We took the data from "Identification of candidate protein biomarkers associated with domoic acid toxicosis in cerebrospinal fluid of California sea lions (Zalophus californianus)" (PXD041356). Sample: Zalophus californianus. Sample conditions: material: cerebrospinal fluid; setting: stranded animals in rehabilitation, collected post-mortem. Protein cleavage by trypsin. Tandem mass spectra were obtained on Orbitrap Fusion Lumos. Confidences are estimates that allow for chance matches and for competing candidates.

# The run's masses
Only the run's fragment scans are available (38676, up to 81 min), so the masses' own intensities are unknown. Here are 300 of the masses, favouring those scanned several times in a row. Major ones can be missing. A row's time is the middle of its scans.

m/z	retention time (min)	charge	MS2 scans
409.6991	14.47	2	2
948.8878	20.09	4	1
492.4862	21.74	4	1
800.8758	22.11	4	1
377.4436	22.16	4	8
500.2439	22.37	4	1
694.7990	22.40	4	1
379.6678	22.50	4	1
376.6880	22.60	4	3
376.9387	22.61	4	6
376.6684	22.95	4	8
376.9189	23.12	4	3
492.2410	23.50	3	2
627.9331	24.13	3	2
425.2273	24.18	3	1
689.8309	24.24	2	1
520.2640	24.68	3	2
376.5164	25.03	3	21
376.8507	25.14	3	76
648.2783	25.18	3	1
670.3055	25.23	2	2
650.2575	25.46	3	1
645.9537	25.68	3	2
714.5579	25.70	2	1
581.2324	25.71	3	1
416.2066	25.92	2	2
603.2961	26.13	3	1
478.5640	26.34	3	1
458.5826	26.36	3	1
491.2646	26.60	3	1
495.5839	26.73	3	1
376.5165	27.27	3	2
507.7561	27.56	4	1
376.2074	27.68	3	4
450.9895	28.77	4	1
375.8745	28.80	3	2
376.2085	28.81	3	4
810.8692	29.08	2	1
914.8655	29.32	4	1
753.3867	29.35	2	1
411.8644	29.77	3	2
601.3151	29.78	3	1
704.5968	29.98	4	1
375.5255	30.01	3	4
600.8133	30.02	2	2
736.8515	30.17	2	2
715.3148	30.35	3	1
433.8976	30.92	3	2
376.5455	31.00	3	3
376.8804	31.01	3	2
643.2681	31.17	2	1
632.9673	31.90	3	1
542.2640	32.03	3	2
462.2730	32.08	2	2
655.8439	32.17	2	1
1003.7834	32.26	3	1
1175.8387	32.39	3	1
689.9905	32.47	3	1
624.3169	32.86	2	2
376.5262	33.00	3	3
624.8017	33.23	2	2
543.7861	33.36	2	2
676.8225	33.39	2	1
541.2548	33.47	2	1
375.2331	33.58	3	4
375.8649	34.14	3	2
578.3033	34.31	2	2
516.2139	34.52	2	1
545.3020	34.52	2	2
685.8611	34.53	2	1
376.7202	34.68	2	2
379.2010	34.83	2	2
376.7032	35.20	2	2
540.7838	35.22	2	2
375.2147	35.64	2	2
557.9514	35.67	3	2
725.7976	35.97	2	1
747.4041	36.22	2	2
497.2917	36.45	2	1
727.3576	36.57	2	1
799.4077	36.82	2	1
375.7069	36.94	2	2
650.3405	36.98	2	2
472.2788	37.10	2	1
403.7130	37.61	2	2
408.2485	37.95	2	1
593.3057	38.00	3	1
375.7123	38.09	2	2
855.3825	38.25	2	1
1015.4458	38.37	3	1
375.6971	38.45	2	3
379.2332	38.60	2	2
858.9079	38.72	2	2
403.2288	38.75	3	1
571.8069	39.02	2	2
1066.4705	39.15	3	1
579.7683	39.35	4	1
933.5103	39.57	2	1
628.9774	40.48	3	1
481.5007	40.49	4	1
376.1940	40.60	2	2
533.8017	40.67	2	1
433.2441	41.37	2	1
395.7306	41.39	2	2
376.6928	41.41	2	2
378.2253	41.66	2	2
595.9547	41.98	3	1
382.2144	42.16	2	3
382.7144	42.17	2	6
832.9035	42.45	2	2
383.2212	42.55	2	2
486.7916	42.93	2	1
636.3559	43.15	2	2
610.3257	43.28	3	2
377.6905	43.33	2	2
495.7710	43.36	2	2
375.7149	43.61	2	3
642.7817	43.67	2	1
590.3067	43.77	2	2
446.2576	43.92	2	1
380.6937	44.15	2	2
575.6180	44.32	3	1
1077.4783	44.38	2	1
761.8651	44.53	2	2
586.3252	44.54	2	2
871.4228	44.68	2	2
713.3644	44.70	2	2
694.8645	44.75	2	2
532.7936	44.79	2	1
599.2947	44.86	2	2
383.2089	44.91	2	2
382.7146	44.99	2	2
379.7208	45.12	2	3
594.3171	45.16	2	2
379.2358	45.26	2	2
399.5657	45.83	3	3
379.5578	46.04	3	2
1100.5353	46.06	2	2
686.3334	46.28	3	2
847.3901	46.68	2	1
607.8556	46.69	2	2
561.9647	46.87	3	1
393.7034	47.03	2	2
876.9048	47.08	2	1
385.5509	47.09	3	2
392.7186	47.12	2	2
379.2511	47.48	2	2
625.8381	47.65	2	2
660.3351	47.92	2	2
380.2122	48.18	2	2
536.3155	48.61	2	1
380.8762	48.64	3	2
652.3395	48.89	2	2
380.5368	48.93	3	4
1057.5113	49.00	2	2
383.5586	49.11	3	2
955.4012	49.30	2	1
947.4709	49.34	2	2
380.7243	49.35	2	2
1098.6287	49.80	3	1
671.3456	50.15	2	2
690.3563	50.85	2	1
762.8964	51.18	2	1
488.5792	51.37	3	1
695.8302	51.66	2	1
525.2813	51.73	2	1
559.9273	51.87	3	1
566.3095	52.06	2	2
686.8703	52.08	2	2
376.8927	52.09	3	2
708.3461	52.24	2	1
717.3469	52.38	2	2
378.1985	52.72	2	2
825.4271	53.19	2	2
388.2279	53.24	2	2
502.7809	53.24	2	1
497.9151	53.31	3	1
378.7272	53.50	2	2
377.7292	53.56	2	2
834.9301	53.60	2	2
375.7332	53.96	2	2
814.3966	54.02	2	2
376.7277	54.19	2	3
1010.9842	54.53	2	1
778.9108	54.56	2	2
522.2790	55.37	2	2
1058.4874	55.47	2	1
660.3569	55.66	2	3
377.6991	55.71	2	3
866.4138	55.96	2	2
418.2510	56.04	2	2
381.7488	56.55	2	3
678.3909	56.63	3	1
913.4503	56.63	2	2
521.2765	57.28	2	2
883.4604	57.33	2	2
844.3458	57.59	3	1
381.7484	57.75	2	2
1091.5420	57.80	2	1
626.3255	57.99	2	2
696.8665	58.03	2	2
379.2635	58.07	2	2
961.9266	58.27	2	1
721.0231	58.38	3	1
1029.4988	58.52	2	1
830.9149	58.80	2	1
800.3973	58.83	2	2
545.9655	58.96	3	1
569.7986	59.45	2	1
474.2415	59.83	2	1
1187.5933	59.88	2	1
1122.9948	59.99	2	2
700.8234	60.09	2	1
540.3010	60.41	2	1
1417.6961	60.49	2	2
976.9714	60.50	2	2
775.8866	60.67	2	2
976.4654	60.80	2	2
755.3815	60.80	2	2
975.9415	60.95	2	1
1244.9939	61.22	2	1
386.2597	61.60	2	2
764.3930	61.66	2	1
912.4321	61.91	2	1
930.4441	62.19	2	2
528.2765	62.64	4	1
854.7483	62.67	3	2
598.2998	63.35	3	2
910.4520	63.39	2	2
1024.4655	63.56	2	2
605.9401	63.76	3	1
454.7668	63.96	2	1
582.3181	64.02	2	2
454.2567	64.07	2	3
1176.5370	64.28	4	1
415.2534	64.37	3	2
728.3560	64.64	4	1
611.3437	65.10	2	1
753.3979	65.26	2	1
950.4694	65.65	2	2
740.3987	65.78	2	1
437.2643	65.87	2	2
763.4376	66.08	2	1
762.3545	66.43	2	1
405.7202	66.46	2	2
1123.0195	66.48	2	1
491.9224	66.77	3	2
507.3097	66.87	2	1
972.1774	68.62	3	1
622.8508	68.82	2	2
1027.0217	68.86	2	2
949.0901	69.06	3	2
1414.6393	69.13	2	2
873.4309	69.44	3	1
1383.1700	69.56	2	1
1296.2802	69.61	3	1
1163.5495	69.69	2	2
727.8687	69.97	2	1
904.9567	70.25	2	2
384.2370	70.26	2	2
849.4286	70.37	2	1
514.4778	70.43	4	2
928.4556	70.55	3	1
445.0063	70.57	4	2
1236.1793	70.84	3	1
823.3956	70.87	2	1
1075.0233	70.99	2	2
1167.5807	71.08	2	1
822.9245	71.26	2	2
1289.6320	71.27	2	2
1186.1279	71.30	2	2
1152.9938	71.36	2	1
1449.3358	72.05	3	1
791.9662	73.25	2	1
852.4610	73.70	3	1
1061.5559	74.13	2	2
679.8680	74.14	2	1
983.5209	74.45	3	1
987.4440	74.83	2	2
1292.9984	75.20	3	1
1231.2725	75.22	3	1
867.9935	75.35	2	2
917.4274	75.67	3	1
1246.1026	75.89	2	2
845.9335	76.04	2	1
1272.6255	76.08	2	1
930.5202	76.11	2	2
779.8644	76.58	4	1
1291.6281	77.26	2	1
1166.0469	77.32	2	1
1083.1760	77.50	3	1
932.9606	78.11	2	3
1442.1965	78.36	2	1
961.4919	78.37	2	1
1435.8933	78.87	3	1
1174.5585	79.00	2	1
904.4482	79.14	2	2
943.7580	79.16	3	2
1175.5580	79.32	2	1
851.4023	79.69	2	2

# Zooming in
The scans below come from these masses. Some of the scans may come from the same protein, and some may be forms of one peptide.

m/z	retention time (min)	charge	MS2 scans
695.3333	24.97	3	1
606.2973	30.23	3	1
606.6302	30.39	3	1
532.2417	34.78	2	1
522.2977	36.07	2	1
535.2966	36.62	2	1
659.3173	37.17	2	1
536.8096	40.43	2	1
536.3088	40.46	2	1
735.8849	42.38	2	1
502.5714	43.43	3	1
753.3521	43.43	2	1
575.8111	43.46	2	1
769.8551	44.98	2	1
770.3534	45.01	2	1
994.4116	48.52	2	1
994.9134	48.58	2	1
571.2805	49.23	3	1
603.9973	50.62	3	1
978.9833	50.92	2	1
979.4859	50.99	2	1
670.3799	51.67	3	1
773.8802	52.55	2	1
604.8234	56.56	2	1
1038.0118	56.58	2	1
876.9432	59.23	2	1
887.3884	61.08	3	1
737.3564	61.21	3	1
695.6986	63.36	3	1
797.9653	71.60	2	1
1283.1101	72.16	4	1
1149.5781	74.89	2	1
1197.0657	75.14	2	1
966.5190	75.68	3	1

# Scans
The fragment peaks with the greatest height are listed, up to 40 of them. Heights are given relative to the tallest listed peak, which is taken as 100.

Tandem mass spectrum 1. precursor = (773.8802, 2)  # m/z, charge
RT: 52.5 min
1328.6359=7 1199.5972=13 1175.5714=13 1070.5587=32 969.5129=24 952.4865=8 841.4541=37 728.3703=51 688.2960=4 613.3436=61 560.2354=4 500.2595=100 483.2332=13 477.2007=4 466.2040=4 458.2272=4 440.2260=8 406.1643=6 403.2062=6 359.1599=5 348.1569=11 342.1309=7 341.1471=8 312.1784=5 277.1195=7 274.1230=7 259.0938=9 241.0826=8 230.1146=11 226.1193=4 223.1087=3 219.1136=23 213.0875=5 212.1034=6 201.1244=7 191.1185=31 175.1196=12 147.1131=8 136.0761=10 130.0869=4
Proposed sequence: AFEETQIDIPGGGGR, very strong, 99%
Source protein: Plectin (PLEC, A0A6J2E8Z3)
Identified fragments:
175.1196: y1
191.1185: a2
212.1034: int PGG
219.1136: b2
230.1146: int TQ
241.0826: int EE-H2O
259.0938: int EE
277.1195: int FE
341.1471: int ETQ-H2O
348.1569: b3
359.1599: int ETQ
403.2062: y5
406.1643: int FEE
458.2272: int TQID
477.2007: b4
483.2332: y6-NH3
500.2595: y6
560.2354: b5-H2O
613.3436: y7
688.2960: b6-H2O
728.3703: y8
841.4541: y9
952.4865: y10-NH3
969.5129: y10
1070.5587: y11
1199.5972: y12

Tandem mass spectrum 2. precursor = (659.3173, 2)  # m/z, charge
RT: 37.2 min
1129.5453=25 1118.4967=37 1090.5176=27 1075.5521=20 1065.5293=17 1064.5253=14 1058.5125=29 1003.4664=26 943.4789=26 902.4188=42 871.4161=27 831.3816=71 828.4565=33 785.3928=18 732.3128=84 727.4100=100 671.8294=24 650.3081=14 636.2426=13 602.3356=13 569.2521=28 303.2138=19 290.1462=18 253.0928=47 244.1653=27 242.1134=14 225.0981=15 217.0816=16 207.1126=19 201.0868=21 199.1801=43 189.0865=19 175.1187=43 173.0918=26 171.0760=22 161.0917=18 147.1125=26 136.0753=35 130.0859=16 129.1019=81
Proposed sequence: TSADDTPEVLNR, very strong, 99%
Source protein: Phosphatidate cytidylyltransferase (CDS2, A0A6J2F6K7)
Identified fragments:
161.0917: a2
171.0760: b2-H2O
175.1187: y1
189.0865: b2
242.1134: b3-H2O
650.3081: p-H2O 2+
727.4100: y6
828.4565: y7
943.4789: y8
1058.5125: y9
1129.5453: y10

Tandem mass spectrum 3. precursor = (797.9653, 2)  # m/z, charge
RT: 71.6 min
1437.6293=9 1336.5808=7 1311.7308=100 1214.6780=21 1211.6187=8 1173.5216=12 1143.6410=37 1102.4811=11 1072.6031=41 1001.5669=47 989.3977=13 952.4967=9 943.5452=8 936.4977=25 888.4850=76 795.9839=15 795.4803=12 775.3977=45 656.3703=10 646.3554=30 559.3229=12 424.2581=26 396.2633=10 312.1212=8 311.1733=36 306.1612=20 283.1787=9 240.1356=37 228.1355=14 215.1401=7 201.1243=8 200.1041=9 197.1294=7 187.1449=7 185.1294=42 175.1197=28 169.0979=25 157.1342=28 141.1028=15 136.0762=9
Proposed sequence: ALVPAAALLESGVIDR, very strong, 99%
Source protein: Plectin (PLEC, A0A6J2E8Z3)
Identified fragments:
141.1028: int PA-CO
157.1342: a2
169.0979: int PA
175.1197: y1
185.1294: b2
197.1294: int VP
240.1356: int PAA
311.1733: int PAAA
424.2581: int PAAAL
559.3229: y5
646.3554: y6
656.3703: y13 2+
775.3977: y7
888.4850: y8
1001.5669: y9
1072.6031: y10
1143.6410: y11
1214.6780: y12
1311.7308: y13
Likely co-fragmented peptide: EEAQLATVLTYALSSHC(cam)PDMR (3+), giving y2 306.1612, y8 989.3977, y9 1102.4811, y10 1173.5216, y11 1336.5808, y12 1437.6293

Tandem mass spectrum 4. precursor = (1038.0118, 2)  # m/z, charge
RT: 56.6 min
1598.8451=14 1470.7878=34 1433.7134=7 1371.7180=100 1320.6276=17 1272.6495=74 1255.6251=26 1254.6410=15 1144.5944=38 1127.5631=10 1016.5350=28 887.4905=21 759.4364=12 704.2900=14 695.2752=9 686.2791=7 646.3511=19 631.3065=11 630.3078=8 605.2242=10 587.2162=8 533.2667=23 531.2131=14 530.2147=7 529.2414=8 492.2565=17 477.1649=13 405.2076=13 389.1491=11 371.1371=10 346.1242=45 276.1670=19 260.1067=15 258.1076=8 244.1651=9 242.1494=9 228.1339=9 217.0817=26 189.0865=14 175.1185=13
Proposed sequence: SEEMQVVQQEQLLQETR, very strong, 99%
Source protein: Plectin (PLEC, A0A6J2E8Z3)
Identified fragments:
175.1185: y1
189.0865: a2
217.0817: b2
228.1339: int QV
242.1494: int QL
258.1076: int QE
260.1067: int MQ
276.1670: y2
346.1242: b3
371.1371: int EMQ-H2O
389.1491: int EMQ
405.2076: y3
477.1649: b4
533.2667: y4
587.2162: b5-H2O
605.2242: b5
646.3511: y5
686.2791: b6-H2O
704.2900: b6
759.4364: y6
887.4905: y7
1016.5350: y8
1127.5631: y9-NH3
1144.5944: y9
1254.6410: y10-H2O
1255.6251: y10-NH3
1272.6495: y10
1371.7180: y11
1470.7878: y12
1598.8451: y13

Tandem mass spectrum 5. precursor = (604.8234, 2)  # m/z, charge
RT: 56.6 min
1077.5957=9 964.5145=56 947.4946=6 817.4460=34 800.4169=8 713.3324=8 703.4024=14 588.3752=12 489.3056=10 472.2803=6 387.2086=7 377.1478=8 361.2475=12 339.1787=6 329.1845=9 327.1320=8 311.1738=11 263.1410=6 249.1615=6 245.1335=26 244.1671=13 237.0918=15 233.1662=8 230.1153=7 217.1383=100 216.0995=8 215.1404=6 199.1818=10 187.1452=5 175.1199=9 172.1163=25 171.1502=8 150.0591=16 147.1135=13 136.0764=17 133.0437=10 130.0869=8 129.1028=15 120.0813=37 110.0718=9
Proposed sequence: MLFNDVQTLK, very strong, 99%
Source protein: Plectin (PLEC, A0A6J2E8Z3)
Identified fragments:
120.0813: imm. F
129.1028: y1-H2O
130.0869: y1-NH3
147.1135: y1
187.1452: int TL-CO
215.1404: int TL
217.1383: a2
230.1153: int QT
245.1335: b2
311.1738: int VQT-H2O
329.1845: int VQT
361.2475: y3
377.1478: int FND
472.2803: y4-NH3
489.3056: y4
588.3752: y5
703.4024: y6
800.4169: y7-NH3
817.4460: y7
947.4946: y8-NH3
964.5145: y8
1077.5957: y9

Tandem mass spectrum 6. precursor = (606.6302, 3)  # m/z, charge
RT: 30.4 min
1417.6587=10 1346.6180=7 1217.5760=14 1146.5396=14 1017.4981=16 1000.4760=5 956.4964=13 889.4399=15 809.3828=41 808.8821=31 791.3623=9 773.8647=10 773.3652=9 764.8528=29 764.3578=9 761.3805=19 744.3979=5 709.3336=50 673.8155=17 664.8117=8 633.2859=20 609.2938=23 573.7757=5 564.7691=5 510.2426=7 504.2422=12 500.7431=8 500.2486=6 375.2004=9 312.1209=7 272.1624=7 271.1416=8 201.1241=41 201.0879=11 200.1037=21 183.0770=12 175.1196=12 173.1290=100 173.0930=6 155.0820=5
Proposed sequence: SLAQAEAEQQKEEAER isolated at M+1, very strong, 99%
Source protein: Plectin (PLEC, A0A6J2E8Z3)
Identified fragments:
173.0930: int AE-CO
173.1290: a2
175.1196: y1
183.0770: int AE-H2O
200.1037: int AQ
201.0879: int AE
201.1241: b2
271.1416: int AQA
272.1624: b3
375.2004: y3
500.2486: y8-H2O 2+
500.7431: y8-NH3 2+
504.2422: y4
564.7691: y9-H2O 2+
573.7757: y9 2+
609.2938: y10 2+
633.2859: y5
664.8117: y11-H2O 2+
673.8155: y11 2+
709.3336: y12 2+
761.3805: y6
764.3578: y13-H2O 2+
764.8528: y13-NH3 2+
773.3652: y13 2+
773.8647: y13 2+ M+1
808.8821: y14 2+
809.3828: y14 2+ M+1
889.4399: y7
1000.4760: y8-NH3
1017.4981: y8
1146.5396: y9
1217.5760: y10
1346.6180: y11
1417.6587: y12

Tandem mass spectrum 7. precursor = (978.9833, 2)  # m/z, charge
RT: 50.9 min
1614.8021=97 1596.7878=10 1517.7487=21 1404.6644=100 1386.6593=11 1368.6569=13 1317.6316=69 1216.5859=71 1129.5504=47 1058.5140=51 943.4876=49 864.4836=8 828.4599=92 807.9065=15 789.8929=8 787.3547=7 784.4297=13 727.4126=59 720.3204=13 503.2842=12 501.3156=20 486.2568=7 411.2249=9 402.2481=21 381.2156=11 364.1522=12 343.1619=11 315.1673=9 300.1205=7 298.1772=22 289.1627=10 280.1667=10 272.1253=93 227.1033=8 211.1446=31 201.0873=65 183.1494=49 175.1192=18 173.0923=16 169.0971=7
Compared with scan 2, the neutral mass is about 639.33 Da heavier. The peaks in common include that scan's y1, y6, y7, y8, y9 and y10.
Proposed sequence: AEAAPLSTSADDTPEVLNR, very strong, 99%
Source protein: Phosphatidate cytidylyltransferase (CDS2, A0A6J2F6K7)
Identified fragments:
169.0971: int AP
173.0923: a2
175.1192: y1
183.1494: int PL-CO
201.0873: b2
211.1446: int PL
227.1033: int PE
272.1253: b3
280.1667: int PLS-H2O
289.1627: y2
298.1772: int PLS
315.1673: a4
343.1619: b4
402.2481: y3
486.2568: int PLSTS
501.3156: y4
727.4126: y6
807.9065: y15 2+
828.4599: y7
943.4876: y8
1058.5140: y9
1129.5504: y10
1216.5859: y11
1317.6316: y12
1386.6593: y13-H2O
1404.6644: y13
1517.7487: y14
1596.7878: y15-H2O
1614.8021: y15

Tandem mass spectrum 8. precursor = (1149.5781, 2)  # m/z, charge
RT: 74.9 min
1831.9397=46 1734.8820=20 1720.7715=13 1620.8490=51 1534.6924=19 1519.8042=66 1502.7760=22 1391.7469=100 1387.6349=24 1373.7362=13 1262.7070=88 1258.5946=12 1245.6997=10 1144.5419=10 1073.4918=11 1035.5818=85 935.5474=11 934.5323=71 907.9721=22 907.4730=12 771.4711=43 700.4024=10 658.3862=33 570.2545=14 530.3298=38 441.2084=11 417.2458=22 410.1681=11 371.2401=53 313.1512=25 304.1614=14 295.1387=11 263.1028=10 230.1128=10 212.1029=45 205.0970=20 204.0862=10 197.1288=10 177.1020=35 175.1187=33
Proposed sequence: GFFDPNTQENLTYLQLLER, very strong, 99%
Source protein: Plectin (PLEC, A0A6J2E8Z3)
Identified fragments:
175.1187: y1
177.1020: a2
205.0970: b2
212.1029: int PN
263.1028: int FD
295.1387: int PNT-H2O
304.1614: y2
313.1512: int PNT
410.1681: int FFD
417.2458: y3
441.2084: int PNTQ
530.3298: y4
570.2545: int PNTQE
658.3862: y5
771.4711: y6
907.4730: y15-H2O 2+
907.9721: y15-NH3 2+
934.5323: y7
1035.5818: y8
1262.7070: y10
1373.7362: y11-H2O
1391.7469: y11
1502.7760: y12-NH3
1519.8042: y12
1620.8490: y13
1734.8820: y14
1831.9397: y15
Likely co-fragmented peptide: ASAFNSWFENAEEDLTDPVR (2+), giving b3 230.1128, y3 371.2401, y10 1144.5419, y11 1258.5946, y12 1387.6349, y13 1534.6924, y14 1720.7715

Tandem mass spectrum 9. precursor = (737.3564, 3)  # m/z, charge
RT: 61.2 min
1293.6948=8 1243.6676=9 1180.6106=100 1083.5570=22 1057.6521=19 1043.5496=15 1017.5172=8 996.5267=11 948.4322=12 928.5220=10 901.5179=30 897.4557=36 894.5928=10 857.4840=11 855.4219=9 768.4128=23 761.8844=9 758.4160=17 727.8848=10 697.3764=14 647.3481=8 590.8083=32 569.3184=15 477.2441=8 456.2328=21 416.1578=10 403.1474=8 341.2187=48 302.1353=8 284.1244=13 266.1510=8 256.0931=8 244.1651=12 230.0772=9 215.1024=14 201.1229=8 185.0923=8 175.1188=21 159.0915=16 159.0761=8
Proposed sequence: VDSAEWGGDLPSVEAQLGSHR, very strong, 99%
Source protein: Plectin (PLEC, A0A6J2E8Z3)
Identified fragments:
159.0761: int SA
159.0915: imm. W
175.1188: y1
185.0923: int PS
215.1024: b2
230.0772: int GGD
284.1244: b3-H2O
302.1353: b3
403.1474: int DSAE
416.1578: int WGGD
456.2328: y4
569.3184: y5
590.8083: y11 2+
647.3481: y12 2+
697.3764: y6
761.8844: y15 2+
768.4128: y7
897.4557: y8
996.5267: y9
1083.5570: y10
1180.6106: y11
1293.6948: y12

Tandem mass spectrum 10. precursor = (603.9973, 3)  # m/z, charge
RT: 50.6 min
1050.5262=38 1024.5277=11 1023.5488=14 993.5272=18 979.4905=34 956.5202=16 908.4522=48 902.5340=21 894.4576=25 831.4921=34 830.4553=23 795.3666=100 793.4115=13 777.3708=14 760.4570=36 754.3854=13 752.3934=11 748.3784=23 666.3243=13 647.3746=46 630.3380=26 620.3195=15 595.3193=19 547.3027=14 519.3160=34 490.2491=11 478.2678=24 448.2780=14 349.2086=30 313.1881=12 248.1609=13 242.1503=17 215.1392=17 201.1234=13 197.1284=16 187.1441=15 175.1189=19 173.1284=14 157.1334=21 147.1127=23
Proposed sequence: AAVAHSEEIAALQAVTTK, very strong, 99%
Source protein: Plectin (PLEC, A0A6J2E8Z3)
Identified fragments:
147.1127: y1
173.1284: int VT-CO
201.1234: int VT
242.1503: b3
248.1609: y2
313.1881: b4
349.2086: y3
448.2780: y4
490.2491: b10 2+
519.3160: y5
647.3746: y6
666.3243: b7
760.4570: y7
795.3666: b8
831.4921: y8
902.5340: y9
908.4522: b9
979.4905: b10
1050.5262: b11

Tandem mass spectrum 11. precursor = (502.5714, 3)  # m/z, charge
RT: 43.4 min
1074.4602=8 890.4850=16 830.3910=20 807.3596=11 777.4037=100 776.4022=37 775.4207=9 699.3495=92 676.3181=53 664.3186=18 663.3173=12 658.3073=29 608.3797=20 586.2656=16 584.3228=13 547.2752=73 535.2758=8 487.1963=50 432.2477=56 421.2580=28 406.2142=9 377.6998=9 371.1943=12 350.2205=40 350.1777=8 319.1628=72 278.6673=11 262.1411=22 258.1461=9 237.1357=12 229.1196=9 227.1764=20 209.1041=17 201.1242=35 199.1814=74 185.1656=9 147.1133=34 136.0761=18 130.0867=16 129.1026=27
Proposed sequence: IVHAYDMEDLGDK, very strong, 99%
Source protein: CDGSH iron-sulfur domain-containing protein 1 isoform X1 (CISD1, A0A6J2D3D0)
Identified fragments:
129.1026: y1-H2O
130.0867: y1-NH3
136.0761: imm. Y
147.1133: y1
185.1656: a2
201.1242: int DL-CO
209.1041: int HA
229.1196: int DL
237.1357: int VH
262.1411: y2
319.1628: y3
350.1777: b6 2+
350.2205: b3
421.2580: b4
432.2477: y4
487.1963: int HAYD
547.2752: y5
584.3228: b5
658.3073: y6-H2O
676.3181: y6
699.3495: b6
807.3596: y7
830.3910: b7
1074.4602: b9

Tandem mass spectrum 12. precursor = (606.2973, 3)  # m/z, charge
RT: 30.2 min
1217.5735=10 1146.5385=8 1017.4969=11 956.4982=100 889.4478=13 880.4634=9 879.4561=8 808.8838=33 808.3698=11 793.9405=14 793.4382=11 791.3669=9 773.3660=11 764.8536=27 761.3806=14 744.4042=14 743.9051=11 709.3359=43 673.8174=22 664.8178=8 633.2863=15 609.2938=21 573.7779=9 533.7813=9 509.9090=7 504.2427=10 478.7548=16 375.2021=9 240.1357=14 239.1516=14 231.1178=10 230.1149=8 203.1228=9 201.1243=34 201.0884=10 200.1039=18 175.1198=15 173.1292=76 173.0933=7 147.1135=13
Proposed sequence: SLAQAEAEQQKEEAER, very strong, 99%
Source protein: Plectin (PLEC, A0A6J2E8Z3)
Identified fragments:
173.0933: int AE-CO
173.1292: a2
175.1198: y1
200.1039: int AQ
201.0884: int AE
201.1243: b2
375.2021: y3
504.2427: y4
573.7779: y9 2+
609.2938: y10 2+
633.2863: y5
664.8178: y11-H2O 2+
673.8174: y11 2+
709.3359: y12 2+
761.3806: y6
764.8536: y13-NH3 2+
773.3660: y13 2+
808.8838: y14 2+
889.4478: y7
1017.4969: y8
1146.5385: y9
1217.5735: y10

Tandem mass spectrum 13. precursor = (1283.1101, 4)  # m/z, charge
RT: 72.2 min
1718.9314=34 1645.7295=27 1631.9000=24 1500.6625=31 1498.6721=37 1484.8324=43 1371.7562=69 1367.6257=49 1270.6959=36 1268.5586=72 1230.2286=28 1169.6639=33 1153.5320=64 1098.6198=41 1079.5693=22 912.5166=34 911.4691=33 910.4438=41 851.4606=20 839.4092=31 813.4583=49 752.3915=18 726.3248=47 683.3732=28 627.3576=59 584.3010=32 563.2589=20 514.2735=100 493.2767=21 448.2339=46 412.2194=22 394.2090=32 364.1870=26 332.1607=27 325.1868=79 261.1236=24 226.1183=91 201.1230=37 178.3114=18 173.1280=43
Proposed sequence: no reliable match

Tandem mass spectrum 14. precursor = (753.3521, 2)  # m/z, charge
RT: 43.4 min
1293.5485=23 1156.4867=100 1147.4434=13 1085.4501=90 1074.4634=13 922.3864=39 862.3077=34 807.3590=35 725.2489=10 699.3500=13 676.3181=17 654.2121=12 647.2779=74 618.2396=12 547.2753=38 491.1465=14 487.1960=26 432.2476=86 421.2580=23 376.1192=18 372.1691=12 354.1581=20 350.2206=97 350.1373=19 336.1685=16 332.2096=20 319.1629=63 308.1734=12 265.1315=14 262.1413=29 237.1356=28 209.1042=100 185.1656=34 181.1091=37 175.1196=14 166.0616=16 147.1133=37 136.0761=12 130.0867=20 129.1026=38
The same neutral mass as scan 11, at another charge and at about the same time. Shared peaks include that scan's b9, y1, y2, y3, y4, y5, y6 and y7.
Proposed sequence: IVHAYDMEDLGDK, very strong, 99%
Source protein: CDGSH iron-sulfur domain-containing protein 1 isoform X1 (CISD1, A0A6J2D3D0)
Identified fragments:
129.1026: y1-H2O
130.0867: y1-NH3
136.0761: imm. Y
147.1133: y1
181.1091: int HA-CO
185.1656: a2
209.1042: int HA
237.1356: int VH
262.1413: y2
308.1734: int VHA
319.1629: y3
332.2096: b3-H2O
350.1373: int AYD
350.2206: b3
372.1691: int HAY
376.1192: int DME
421.2580: b4
432.2476: y4
487.1960: int HAYD
491.1465: int DMED
547.2753: y5
647.2779: y11 2+
676.3181: y6
699.3500: b6
807.3590: y7
922.3864: y8
1074.4634: b9
1085.4501: y9
1156.4867: y10
1293.5485: y11

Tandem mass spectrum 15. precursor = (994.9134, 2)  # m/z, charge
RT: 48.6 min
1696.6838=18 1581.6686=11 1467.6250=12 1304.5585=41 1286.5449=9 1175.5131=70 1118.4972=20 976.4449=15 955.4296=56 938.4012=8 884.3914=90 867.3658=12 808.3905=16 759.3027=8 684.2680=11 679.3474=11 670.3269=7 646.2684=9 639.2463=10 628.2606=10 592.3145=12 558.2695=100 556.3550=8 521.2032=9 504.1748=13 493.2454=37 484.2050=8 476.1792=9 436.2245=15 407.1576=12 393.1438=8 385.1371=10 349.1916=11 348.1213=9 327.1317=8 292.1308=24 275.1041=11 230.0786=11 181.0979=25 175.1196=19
Proposed sequence: YQDNYEGYAPNDGYYR isolated at M+1, very strong, 99%
Source protein: Synaptic vesicle glycoprotein 2B (SV2B, A0A6J2B8M5)
Identified fragments:
175.1196: y1
230.0786: int DN
275.1041: b2-NH3
292.1308: b2
327.1317: int PND
393.1438: int DNY
407.1576: b3
504.1748: b4-NH3
521.2032: b4
558.2695: y4
684.2680: b5
867.3658: y7-NH3
884.3914: y7
938.4012: y8-NH3
955.4296: y8
1118.4972: y9
1175.5131: y10
1286.5449: y11-H2O
1304.5585: y11
1467.6250: y12
1581.6686: y13
1696.6838: y14

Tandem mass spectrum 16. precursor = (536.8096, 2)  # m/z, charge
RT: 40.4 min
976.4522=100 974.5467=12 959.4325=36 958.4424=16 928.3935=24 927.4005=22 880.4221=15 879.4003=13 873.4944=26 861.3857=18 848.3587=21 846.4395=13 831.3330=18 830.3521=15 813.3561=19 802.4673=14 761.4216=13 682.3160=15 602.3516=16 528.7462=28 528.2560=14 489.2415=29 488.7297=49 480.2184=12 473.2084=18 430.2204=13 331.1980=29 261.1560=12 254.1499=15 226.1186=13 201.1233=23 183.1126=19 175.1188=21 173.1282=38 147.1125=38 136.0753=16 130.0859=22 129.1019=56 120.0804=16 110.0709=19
Proposed sequence: LAQVEAALEK isolated at M+1, weak, 45%
Source protein: Plectin (PLEC, A0A6J2E8Z3), if the peptide is right
Identified fragments:
129.1019: y1-H2O
130.0859: y1-NH3
147.1125: y1

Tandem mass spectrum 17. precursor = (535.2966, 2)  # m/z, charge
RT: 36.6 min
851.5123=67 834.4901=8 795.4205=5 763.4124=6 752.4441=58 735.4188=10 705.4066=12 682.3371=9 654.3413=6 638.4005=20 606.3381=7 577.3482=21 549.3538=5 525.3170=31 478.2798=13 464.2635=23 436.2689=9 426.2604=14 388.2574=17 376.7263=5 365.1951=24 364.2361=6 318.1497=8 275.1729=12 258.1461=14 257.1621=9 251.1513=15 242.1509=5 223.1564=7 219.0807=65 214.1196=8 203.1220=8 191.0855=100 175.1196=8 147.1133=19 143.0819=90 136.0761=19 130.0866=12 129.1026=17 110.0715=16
Proposed sequence: SMVNLHIQK, very strong, 99%
Source protein: CDGSH iron-sulfur domain-containing protein 1 isoform X1 (CISD1, A0A6J2D3D0)
Identified fragments:
110.0715: imm. H
129.1026: y1-H2O
130.0866: y1-NH3
147.1133: y1
191.0855: a2
214.1196: int VN
219.0807: b2
223.1564: int LH-CO
242.1509: int IQ
251.1513: int LH
257.1621: y2-H2O
258.1461: y2-NH3
275.1729: y2
318.1497: b3
364.2361: int LHI
365.1951: int NLH
376.7263: y6 2+
388.2574: y3
426.2604: y7 2+
464.2635: int VNLH
478.2798: int NLHI
525.3170: y4
638.4005: y5
654.3413: a6
682.3371: b6
735.4188: y6-NH3
752.4441: y6
795.4205: b7
834.4901: y7-NH3
851.5123: y7

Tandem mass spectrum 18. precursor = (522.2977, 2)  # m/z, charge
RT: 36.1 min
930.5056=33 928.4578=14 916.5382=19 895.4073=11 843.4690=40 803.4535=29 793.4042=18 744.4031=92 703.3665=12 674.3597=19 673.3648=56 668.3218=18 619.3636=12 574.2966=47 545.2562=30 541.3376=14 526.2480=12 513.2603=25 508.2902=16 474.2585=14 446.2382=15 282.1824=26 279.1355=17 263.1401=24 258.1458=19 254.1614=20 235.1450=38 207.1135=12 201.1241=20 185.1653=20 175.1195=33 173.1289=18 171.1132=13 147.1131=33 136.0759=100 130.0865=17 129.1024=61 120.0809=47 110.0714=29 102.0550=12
Proposed sequence: LSVAVQEAAR, very strong, 99%
Source protein: Plectin (PLEC, A0A6J2E8Z3)
Identified fragments:
102.0550: imm. E
173.1289: a2
175.1195: y1
201.1241: b2
258.1458: int SVA
279.1355: y5-NH3 2+
282.1824: b3-H2O
446.2382: y4
574.2966: y5
673.3648: y6
744.4031: y7
843.4690: y8
930.5056: y9

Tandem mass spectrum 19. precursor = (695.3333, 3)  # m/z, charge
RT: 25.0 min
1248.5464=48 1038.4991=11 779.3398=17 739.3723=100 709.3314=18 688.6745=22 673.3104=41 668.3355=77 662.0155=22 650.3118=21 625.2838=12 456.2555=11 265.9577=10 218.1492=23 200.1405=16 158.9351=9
Proposed sequence: AVREPDAPPEDKESESEAK, strong, 90%
Source protein: Phosphatidate cytidylyltransferase (CDS2, A0A6J2F6K7)
Identified fragments:
200.1405: y2-H2O
218.1492: y2
456.2555: b4
668.3355: b6
673.3104: y12 2+
709.3314: b13-NH3 2+
739.3723: b7
779.3398: y7
1248.5464: y11

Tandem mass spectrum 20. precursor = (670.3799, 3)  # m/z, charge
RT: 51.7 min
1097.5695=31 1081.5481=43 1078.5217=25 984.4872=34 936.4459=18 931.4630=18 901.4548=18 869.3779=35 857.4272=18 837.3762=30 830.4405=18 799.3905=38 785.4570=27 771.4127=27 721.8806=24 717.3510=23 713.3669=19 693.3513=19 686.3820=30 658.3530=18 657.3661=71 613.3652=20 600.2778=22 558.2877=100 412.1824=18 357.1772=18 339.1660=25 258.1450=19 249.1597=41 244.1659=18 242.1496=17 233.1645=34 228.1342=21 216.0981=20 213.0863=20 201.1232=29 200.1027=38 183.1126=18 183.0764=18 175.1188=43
Proposed sequence: YLQGHSGIAGLLLKPANEK, weak, 60%
Source protein: Plectin (PLEC, A0A6J2E8Z3), if the peptide is right
Identified fragments:
242.1496: int GIA
249.1597: a2
258.1450: y2-H2O
412.1824: int PANE
558.2877: y5
686.3820: y6
984.4872: b10
1097.5695: b11

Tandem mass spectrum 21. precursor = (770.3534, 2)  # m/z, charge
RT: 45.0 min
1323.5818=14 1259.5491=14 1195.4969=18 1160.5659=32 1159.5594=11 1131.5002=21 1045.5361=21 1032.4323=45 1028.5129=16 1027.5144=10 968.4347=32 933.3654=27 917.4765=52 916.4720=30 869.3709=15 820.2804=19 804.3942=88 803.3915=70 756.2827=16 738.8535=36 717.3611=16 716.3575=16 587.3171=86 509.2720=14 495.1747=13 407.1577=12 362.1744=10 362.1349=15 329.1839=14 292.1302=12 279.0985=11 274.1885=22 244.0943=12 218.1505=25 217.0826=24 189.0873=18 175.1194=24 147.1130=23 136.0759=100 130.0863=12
Proposed sequence: DTYDQLSEPSEVR isolated at M+1, very strong, 98%
Source protein: Plectin (PLEC, A0A6J2E8Z3)
Identified fragments:
136.0759: imm. Y
175.1194: y1
189.0873: a2
217.0826: b2
244.0943: int DQ
274.1885: y2
279.0985: int YD
329.1839: int QLS
362.1349: b3-H2O
407.1577: int YDQ
495.1747: b4
587.3171: y5
716.3575: y6
717.3611: y6 M+1
803.3915: y7
804.3942: y7 M+1
916.4720: y8
917.4765: y8 M+1
1027.5144: y9-NH3
1028.5129: y9-NH3 M+1
1159.5594: y10
1160.5659: y10 M+1

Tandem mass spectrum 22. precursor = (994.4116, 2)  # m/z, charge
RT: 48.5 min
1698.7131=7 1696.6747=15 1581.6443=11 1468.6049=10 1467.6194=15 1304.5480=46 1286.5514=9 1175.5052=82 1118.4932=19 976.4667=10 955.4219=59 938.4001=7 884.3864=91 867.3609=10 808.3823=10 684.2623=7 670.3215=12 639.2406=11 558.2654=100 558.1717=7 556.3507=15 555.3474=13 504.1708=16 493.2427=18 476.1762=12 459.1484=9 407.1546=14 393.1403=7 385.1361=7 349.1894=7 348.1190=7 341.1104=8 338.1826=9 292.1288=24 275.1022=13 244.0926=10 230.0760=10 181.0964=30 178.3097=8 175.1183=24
Proposed sequence: YQDNYEGYAPNDGYYR, very strong, 99%
Source protein: Synaptic vesicle glycoprotein 2B (SV2B, A0A6J2B8M5)
Identified fragments:
175.1183: y1
230.0760: int DN
244.0926: int QD
275.1022: b2-NH3
292.1288: b2
338.1826: y2
393.1403: int DNY
407.1546: b3
504.1708: b4-NH3
558.2654: y4
684.2623: b5
867.3609: y7-NH3
884.3864: y7
938.4001: y8-NH3
955.4219: y8
1118.4932: y9
1175.5052: y10
1286.5514: y11-H2O
1304.5480: y11
1467.6194: y12
1581.6443: y13
1696.6747: y14

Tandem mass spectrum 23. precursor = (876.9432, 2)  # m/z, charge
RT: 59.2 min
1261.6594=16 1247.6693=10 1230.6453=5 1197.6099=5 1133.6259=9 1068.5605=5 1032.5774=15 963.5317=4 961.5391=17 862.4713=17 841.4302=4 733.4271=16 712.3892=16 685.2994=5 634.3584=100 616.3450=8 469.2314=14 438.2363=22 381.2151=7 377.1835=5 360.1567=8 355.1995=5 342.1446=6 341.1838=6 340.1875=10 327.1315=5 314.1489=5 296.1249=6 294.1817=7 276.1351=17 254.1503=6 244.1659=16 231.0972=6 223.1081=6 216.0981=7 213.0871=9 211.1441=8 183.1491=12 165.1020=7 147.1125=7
Proposed sequence: ETFQNTAVEVPVGSFK, very strong, 99%
Source protein: Plectin (PLEC, A0A6J2E8Z3)
Identified fragments:
147.1125: y1
213.0871: b2-H2O
216.0981: int NT
231.0972: b2
254.1503: int PVG
276.1351: int FQ
294.1817: y2
341.1838: int PVGS
360.1567: b3-H2O
377.1835: int TFQ
381.2151: y3
438.2363: y4
616.3450: y6-H2O
634.3584: y6
733.4271: y7
862.4713: y8
961.5391: y9
1032.5774: y10
1133.6259: y11
1230.6453: y12-NH3
1247.6693: y12

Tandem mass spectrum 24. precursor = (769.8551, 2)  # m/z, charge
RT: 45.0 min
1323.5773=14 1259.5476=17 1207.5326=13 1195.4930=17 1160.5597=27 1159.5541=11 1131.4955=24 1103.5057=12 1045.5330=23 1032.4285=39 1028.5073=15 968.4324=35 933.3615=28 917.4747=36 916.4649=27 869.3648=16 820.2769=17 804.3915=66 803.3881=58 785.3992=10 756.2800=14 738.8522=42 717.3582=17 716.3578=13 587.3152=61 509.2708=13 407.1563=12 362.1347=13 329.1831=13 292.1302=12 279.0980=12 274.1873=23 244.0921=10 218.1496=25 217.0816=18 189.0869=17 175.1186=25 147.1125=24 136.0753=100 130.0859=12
Proposed sequence: DTYDQLSEPSEVR, very strong, 99%
Source protein: Plectin (PLEC, A0A6J2E8Z3)
Identified fragments:
136.0753: imm. Y
175.1186: y1
189.0869: a2
217.0816: b2
244.0921: int DQ
274.1873: y2
279.0980: int YD
329.1831: int QLS
362.1347: b3-H2O
407.1563: int YDQ
587.3152: y5
716.3578: y6
803.3881: y7
916.4649: y8
1159.5541: y10

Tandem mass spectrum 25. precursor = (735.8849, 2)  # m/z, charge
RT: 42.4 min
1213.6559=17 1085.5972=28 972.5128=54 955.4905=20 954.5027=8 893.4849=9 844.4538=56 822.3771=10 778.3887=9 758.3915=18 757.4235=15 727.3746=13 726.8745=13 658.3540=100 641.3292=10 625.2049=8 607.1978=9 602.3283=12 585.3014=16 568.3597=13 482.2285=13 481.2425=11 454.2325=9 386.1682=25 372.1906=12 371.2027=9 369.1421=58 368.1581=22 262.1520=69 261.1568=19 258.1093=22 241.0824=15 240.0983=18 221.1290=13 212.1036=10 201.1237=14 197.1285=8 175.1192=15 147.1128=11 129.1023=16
Proposed sequence: QEQIQSVPLADSR, very strong, 99%
Source protein: Plectin (PLEC, A0A6J2E8Z3)
Identified fragments:
175.1192: y1
197.1285: int VP
240.0983: b2-H2O
241.0824: b2-NH3
258.1093: b2
262.1520: y2
368.1581: b3-H2O
369.1421: b3-NH3
386.1682: b3
481.2425: b4-H2O
482.2285: b4-NH3
641.3292: y6-NH3
658.3540: y6
726.8745: p-H2O 2+
727.3746: p-NH3 2+
757.4235: y7
844.4538: y8
954.5027: y9-H2O
955.4905: y9-NH3
972.5128: y9
1085.5972: y10
1213.6559: y11

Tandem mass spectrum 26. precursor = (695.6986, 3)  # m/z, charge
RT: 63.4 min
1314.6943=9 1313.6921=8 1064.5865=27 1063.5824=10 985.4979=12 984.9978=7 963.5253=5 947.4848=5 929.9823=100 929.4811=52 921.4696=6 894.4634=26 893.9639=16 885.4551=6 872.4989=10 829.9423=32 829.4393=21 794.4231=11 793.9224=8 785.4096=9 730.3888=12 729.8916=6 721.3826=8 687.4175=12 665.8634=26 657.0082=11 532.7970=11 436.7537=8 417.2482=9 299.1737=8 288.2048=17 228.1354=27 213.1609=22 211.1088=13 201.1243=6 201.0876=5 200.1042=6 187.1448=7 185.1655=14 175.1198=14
Proposed sequence: VQAEAQQPVFDALRDELR, very strong, 99%
Source protein: Plectin (PLEC, A0A6J2E8Z3)
Identified fragments:
175.1198: y1
200.1042: int QA
201.0876: int AE
211.1088: b2-NH3
228.1354: b2
288.2048: y2
299.1737: b3
417.2482: y3
436.7537: y7 2+
665.8634: y11 2+
721.3826: y12-NH3 2+
729.8916: y12 2+
785.4096: y13-NH3 2+
793.9224: y13 2+
794.4231: y13 2+ M+1
829.4393: y14 2+
829.9423: y14 2+ M+1
872.4989: y7
885.4551: y15-NH3 2+
893.9639: y15 2+
894.4634: y15 2+ M+1
929.4811: y16 2+
929.9823: y16 2+ M+1
947.4848: b17-NH3 2+
984.9978: y17-NH3 2+
985.4979: y17-NH3 2+ M+1
1313.6921: y11-NH3
1314.6943: y11-NH3 M+1

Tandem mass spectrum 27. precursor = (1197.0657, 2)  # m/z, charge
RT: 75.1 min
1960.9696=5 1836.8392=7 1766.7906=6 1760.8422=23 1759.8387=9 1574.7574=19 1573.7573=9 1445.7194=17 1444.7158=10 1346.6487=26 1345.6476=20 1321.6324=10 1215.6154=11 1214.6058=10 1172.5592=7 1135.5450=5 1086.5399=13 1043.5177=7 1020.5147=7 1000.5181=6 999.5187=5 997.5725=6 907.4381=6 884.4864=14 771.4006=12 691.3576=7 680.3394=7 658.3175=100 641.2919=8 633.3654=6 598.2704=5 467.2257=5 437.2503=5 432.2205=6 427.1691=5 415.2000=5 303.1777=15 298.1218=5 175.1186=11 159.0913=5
Proposed sequence: GGSTMSLWEVMQSDLIPEEQR, very strong, 99%
Source protein: Plectin (PLEC, A0A6J2E8Z3)
Identified fragments:
159.0913: imm. W
175.1186: y1
303.1777: y2
415.2000: int WEV
432.2205: y3
641.2919: y5-NH3
658.3175: y5
771.4006: y6
884.4864: y7
999.5187: y8
1000.5181: y8 M+1
1086.5399: y9
1214.6058: y10
1215.6154: y10 M+1
1345.6476: y11
1346.6487: y11 M+1
1444.7158: y12
1445.7194: y12 M+1
1573.7573: y13
1759.8387: y14

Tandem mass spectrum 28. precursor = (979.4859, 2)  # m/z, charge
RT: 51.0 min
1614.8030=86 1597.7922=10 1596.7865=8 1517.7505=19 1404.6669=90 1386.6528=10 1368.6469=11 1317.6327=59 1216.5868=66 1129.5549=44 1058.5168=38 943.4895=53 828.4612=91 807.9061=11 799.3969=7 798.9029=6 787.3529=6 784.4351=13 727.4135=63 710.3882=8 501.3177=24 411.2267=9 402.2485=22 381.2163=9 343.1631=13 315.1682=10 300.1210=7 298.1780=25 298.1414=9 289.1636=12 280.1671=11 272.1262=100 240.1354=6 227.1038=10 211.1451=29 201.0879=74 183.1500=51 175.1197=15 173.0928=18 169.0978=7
Proposed sequence: AEAAPLSTSADDTPEVLNR isolated at M+1, very strong, 99%
Source protein: Phosphatidate cytidylyltransferase (CDS2, A0A6J2F6K7)
Identified fragments:
169.0978: int AP
173.0928: a2
175.1197: y1
183.1500: int PL-CO
201.0879: b2
211.1451: int PL
227.1038: int PE
240.1354: int AAP
272.1262: b3
280.1671: int PLS-H2O
289.1636: y2
298.1780: int PLS
315.1682: a4
343.1631: b4
402.2485: y3
501.3177: y4
710.3882: y6-NH3
727.4135: y6
798.9029: y15-H2O 2+
799.3969: y15-NH3 2+
807.9061: y15 2+
828.4612: y7
943.4895: y8
1058.5168: y9
1129.5549: y10
1216.5868: y11
1317.6327: y12
1386.6528: y13-H2O
1404.6669: y13
1517.7505: y14
1596.7865: y15-H2O
1597.7922: y15-NH3
1614.8030: y15

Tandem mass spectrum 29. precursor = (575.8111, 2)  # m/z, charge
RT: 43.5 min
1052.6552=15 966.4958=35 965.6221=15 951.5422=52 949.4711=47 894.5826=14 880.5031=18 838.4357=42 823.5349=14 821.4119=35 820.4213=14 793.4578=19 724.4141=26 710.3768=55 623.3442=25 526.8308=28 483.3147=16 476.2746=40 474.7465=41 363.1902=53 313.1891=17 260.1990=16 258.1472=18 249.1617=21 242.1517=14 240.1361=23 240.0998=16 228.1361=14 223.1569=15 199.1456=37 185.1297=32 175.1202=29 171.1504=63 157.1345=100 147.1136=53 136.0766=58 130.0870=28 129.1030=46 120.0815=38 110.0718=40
Proposed sequence: ALQQSFLSEK, very strong, 99%
Source protein: Plectin (PLEC, A0A6J2E8Z3)
Identified fragments:
120.0815: imm. F
129.1030: y1-H2O
130.0870: y1-NH3
147.1136: y1
157.1345: a2
185.1297: b2
242.1517: int LQ
258.1472: y2-H2O
313.1891: b3
363.1902: y3
474.7465: y8-H2O 2+
476.2746: y4
623.3442: y5
710.3768: y6
820.4213: y7-H2O
821.4119: y7-NH3
838.4357: y7
949.4711: y8-NH3
966.4958: y8
Likely co-fragmented peptide: VSAALHTLVLK (2+), giving y2 260.1990, b8 793.4578, y8 894.5826, y9 965.6221, y10 1052.6552

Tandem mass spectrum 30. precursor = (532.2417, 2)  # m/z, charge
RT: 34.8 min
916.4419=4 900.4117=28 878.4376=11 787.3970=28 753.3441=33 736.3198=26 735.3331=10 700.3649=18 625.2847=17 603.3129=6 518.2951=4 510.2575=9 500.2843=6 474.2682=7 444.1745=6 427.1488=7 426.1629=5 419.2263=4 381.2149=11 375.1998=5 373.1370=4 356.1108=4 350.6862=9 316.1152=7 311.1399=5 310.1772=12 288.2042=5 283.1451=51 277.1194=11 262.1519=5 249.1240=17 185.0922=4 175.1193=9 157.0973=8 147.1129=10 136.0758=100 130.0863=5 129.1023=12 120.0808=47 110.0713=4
Proposed sequence: YFQDEAYK, very strong, 99%
Source protein: Synaptic vesicle glycoprotein 2B (SV2B, A0A6J2B8M5)
Identified fragments:
120.0808: imm. F
129.1023: y1-H2O
130.0863: y1-NH3
136.0758: imm. Y
147.1129: y1
283.1451: a2
310.1772: y2
311.1399: b2
316.1152: int DEA
373.1370: int QDE
381.2149: y3
444.1745: int QDEA
510.2575: y4
625.2847: y5
735.3331: y6-H2O
736.3198: y6-NH3
753.3441: y6
900.4117: y7
Likely co-fragmented peptide: FESPEVAER (2+), giving y1 175.1193, b2 277.1194, y3 375.1998, y4 474.2682, y5 603.3129, y6 700.3649, y7 787.3970, y8 916.4419

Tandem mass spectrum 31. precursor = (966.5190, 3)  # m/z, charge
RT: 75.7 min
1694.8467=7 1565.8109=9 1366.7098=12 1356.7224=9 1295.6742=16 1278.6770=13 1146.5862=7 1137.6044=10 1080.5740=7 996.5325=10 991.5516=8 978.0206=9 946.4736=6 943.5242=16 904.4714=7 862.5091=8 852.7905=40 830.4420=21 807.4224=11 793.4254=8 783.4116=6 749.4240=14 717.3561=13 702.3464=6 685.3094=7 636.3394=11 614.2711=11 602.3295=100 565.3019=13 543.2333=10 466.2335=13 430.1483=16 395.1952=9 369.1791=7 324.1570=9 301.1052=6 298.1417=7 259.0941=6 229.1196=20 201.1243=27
Proposed sequence: DLLPPEAAVALLEAQAGTGHIIDPATSAR, very strong, 99%
Source protein: Plectin (PLEC, A0A6J2E8Z3)
Identified fragments:
201.1243: a2
229.1196: b2
298.1417: int PEA
324.1570: int PPE
369.1791: int PEAA
395.1952: int PPEA
466.2335: int PPEAA
565.3019: int PPEAAV
602.3295: y6
717.3561: y7
783.4116: y16 2+
807.4224: b8
830.4420: y8
852.7905: y26 3+
904.4714: y18 2+
943.5242: y9
978.0206: b20 2+
996.5325: y20 2+
1080.5740: y10
1137.6044: y11
1278.6770: y26 2+
1295.6742: y13
1366.7098: y14
1565.8109: y16
1694.8467: y17
Likely co-fragmented peptide: LFDSDPITVMIPEDVSR (2+), giving y6 702.3464, y8 946.4736, y10 1146.5862, y12 1356.7224

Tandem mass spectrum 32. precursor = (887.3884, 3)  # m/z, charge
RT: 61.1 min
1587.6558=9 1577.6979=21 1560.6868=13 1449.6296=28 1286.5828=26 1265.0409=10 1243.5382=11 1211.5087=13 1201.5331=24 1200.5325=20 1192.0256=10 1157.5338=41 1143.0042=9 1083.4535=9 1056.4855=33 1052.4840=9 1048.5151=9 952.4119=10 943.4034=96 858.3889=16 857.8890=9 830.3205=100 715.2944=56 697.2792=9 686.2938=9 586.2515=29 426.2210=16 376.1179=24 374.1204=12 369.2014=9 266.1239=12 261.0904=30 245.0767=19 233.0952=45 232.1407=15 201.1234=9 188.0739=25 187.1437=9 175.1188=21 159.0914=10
Proposed sequence: MEDEEQLAHQYETIIDEC(cam)GHGR, very strong, 99%
Source protein: Synaptic vesicle glycoprotein 2B (SV2B, A0A6J2B8M5)
Identified fragments:
175.1188: y1
232.1407: y2
233.0952: a2
245.0767: int ED
261.0904: b2
266.1239: int HQ
369.2014: y3
374.1204: int EDE
376.1179: b3
426.2210: y4
586.2515: y5
697.2792: y6-H2O
715.2944: y6
830.3205: y7
857.8890: y14 2+
858.3889: y14 2+ M+1
943.4034: y8
1056.4855: y9
1083.4535: b9
1143.0042: y19 2+
1157.5338: y10
1192.0256: y20-NH3 2+
1200.5325: y20 2+
1211.5087: b10
1265.0409: y21 2+
1286.5828: y11
1449.6296: y12
1560.6868: y13-NH3
1577.6979: y13

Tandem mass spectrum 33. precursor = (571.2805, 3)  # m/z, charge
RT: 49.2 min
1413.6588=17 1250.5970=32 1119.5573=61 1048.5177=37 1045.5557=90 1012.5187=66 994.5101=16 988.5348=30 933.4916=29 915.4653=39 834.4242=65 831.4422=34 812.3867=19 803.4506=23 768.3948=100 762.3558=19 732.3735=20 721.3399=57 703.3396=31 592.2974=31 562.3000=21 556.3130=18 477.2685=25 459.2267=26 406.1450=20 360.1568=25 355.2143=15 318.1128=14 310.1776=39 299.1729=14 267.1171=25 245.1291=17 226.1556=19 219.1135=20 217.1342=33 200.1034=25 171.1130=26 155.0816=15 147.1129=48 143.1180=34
Proposed sequence: VAQYMADVLEDSKDK, very strong, 99%
Source protein: V-type proton ATPase subunit C (ATP6V1C1, A0A6J2F9F1)
Identified fragments:
143.1180: a2
147.1129: y1
171.1130: b2
200.1034: int AQ
299.1729: b3
318.1128: int MAD
477.2685: y4
592.2974: y5
721.3399: y6
762.3558: y13-H2O 2+
834.4242: y7
933.4916: y8
1048.5177: y9
1119.5573: y10
1250.5970: y11
1413.6588: y12
Likely co-fragmented peptide: KPFPDFVYK (2+), giving b2 226.1556, y2 310.1776, y4 556.3130, b6 732.3735, y6 768.3948, b7 831.4422, y7 915.4653, b8 994.5101, y8 1012.5187

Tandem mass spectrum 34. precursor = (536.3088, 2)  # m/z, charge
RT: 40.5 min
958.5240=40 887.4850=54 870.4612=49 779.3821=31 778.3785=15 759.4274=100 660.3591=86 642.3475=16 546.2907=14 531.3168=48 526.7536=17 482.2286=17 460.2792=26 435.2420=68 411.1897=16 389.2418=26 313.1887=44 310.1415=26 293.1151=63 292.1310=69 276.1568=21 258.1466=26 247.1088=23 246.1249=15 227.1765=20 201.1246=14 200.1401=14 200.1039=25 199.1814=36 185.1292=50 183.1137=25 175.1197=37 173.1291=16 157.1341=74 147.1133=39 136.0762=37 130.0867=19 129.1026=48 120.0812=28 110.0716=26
Proposed sequence: LAQVEAALEK, very strong, 99%
Source protein: Plectin (PLEC, A0A6J2E8Z3)
Identified fragments:
129.1026: y1-H2O
130.0867: y1-NH3
147.1133: y1
157.1341: a2
185.1292: b2
200.1039: int AQ
258.1466: y2-H2O
276.1568: y2
313.1887: b3
389.2418: y3
435.2420: y8-H2O 2+
460.2792: y4
531.3168: y5
642.3475: y6-H2O
660.3591: y6
759.4274: y7
870.4612: y8-NH3
887.4850: y8
958.5240: y9

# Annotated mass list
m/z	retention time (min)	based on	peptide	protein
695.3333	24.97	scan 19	AVREPDAPPEDKESESEAK	CDS2
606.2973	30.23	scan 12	SLAQAEAEQQKEEAER	PLEC
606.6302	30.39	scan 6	SLAQAEAEQQKEEAER isolated at M+1	PLEC
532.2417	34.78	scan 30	YFQDEAYK	SV2B
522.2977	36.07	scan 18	LSVAVQEAAR	PLEC
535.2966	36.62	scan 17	SMVNLHIQK	CISD1
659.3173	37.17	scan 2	TSADDTPEVLNR	CDS2
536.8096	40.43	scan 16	LAQVEAALEK isolated at M+1 (only a guess)	PLEC, if the peptide is right
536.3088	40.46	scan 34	LAQVEAALEK	PLEC
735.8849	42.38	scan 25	QEQIQSVPLADSR	PLEC
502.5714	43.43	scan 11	IVHAYDMEDLGDK	CISD1
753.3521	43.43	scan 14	IVHAYDMEDLGDK	CISD1
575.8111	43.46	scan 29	ALQQSFLSEK	PLEC
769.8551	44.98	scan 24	DTYDQLSEPSEVR	PLEC
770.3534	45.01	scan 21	DTYDQLSEPSEVR isolated at M+1	PLEC
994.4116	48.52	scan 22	YQDNYEGYAPNDGYYR	SV2B
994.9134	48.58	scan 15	YQDNYEGYAPNDGYYR isolated at M+1	SV2B
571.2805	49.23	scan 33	VAQYMADVLEDSKDK	ATP6V1C1
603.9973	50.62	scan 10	AAVAHSEEIAALQAVTTK	PLEC
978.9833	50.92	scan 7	AEAAPLSTSADDTPEVLNR	CDS2
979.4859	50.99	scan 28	AEAAPLSTSADDTPEVLNR isolated at M+1	CDS2
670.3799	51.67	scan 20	YLQGHSGIAGLLLKPANEK (uncertain)	PLEC, if the peptide is right
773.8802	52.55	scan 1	AFEETQIDIPGGGGR	PLEC
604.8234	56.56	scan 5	MLFNDVQTLK	PLEC
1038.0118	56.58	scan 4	SEEMQVVQQEQLLQETR	PLEC
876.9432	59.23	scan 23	ETFQNTAVEVPVGSFK	PLEC
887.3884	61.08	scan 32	MEDEEQLAHQYETIIDEC(cam)GHGR	SV2B
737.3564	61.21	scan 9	VDSAEWGGDLPSVEAQLGSHR	PLEC
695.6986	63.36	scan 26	VQAEAQQPVFDALRDELR	PLEC
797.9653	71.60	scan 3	ALVPAAALLESGVIDR	PLEC
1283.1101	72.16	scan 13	unassigned	-
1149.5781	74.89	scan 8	GFFDPNTQENLTYLQLLER	PLEC
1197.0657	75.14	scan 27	GGSTMSLWEVMQSDLIPEEQR	PLEC
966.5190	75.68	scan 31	DLLPPEAAVALLEAQAGTGHIIDPATSAR	PLEC

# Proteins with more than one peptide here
- Scans 1, 3, 4, 5, 6, 8, 9, 10, 12, 18, 21, 23, 24, 25, 26, 27, 29, 31 and 34: 17 peptides of Plectin (PLEC, A0A6J2E8Z3). These scans cover residues 610-619, 695-715, 1293-1310, 1386-1398, 1518-1527, 1812-1827, 2439-2448, 2629-2655, 2763-2780, 3008-3026, 3135-3150, 3203-3231, 3388-3403, 3722-3757 and 3988-4000 of its 4703 residues. Scans 16 and 20 may belong here too.
- Scans 2, 7, 19 and 28: 3 peptides of Phosphatidate cytidylyltransferase (CDS2, A0A6J2F6K7). These scans cover residues 8-26 and 39-57 of its 445 residues.
- Scans 11, 14 and 17: 2 peptides of CDGSH iron-sulfur domain-containing protein 1 isoform X1 (CISD1, A0A6J2D3D0). These scans cover residues 46-54 and 59-71 of its 111 residues.
- Scans 15, 22, 30 and 32: 3 peptides of Synaptic vesicle glycoprotein 2B (SV2B, A0A6J2B8M5). These scans cover residues 36-51, 115-136 and 447-454 of its 713 residues.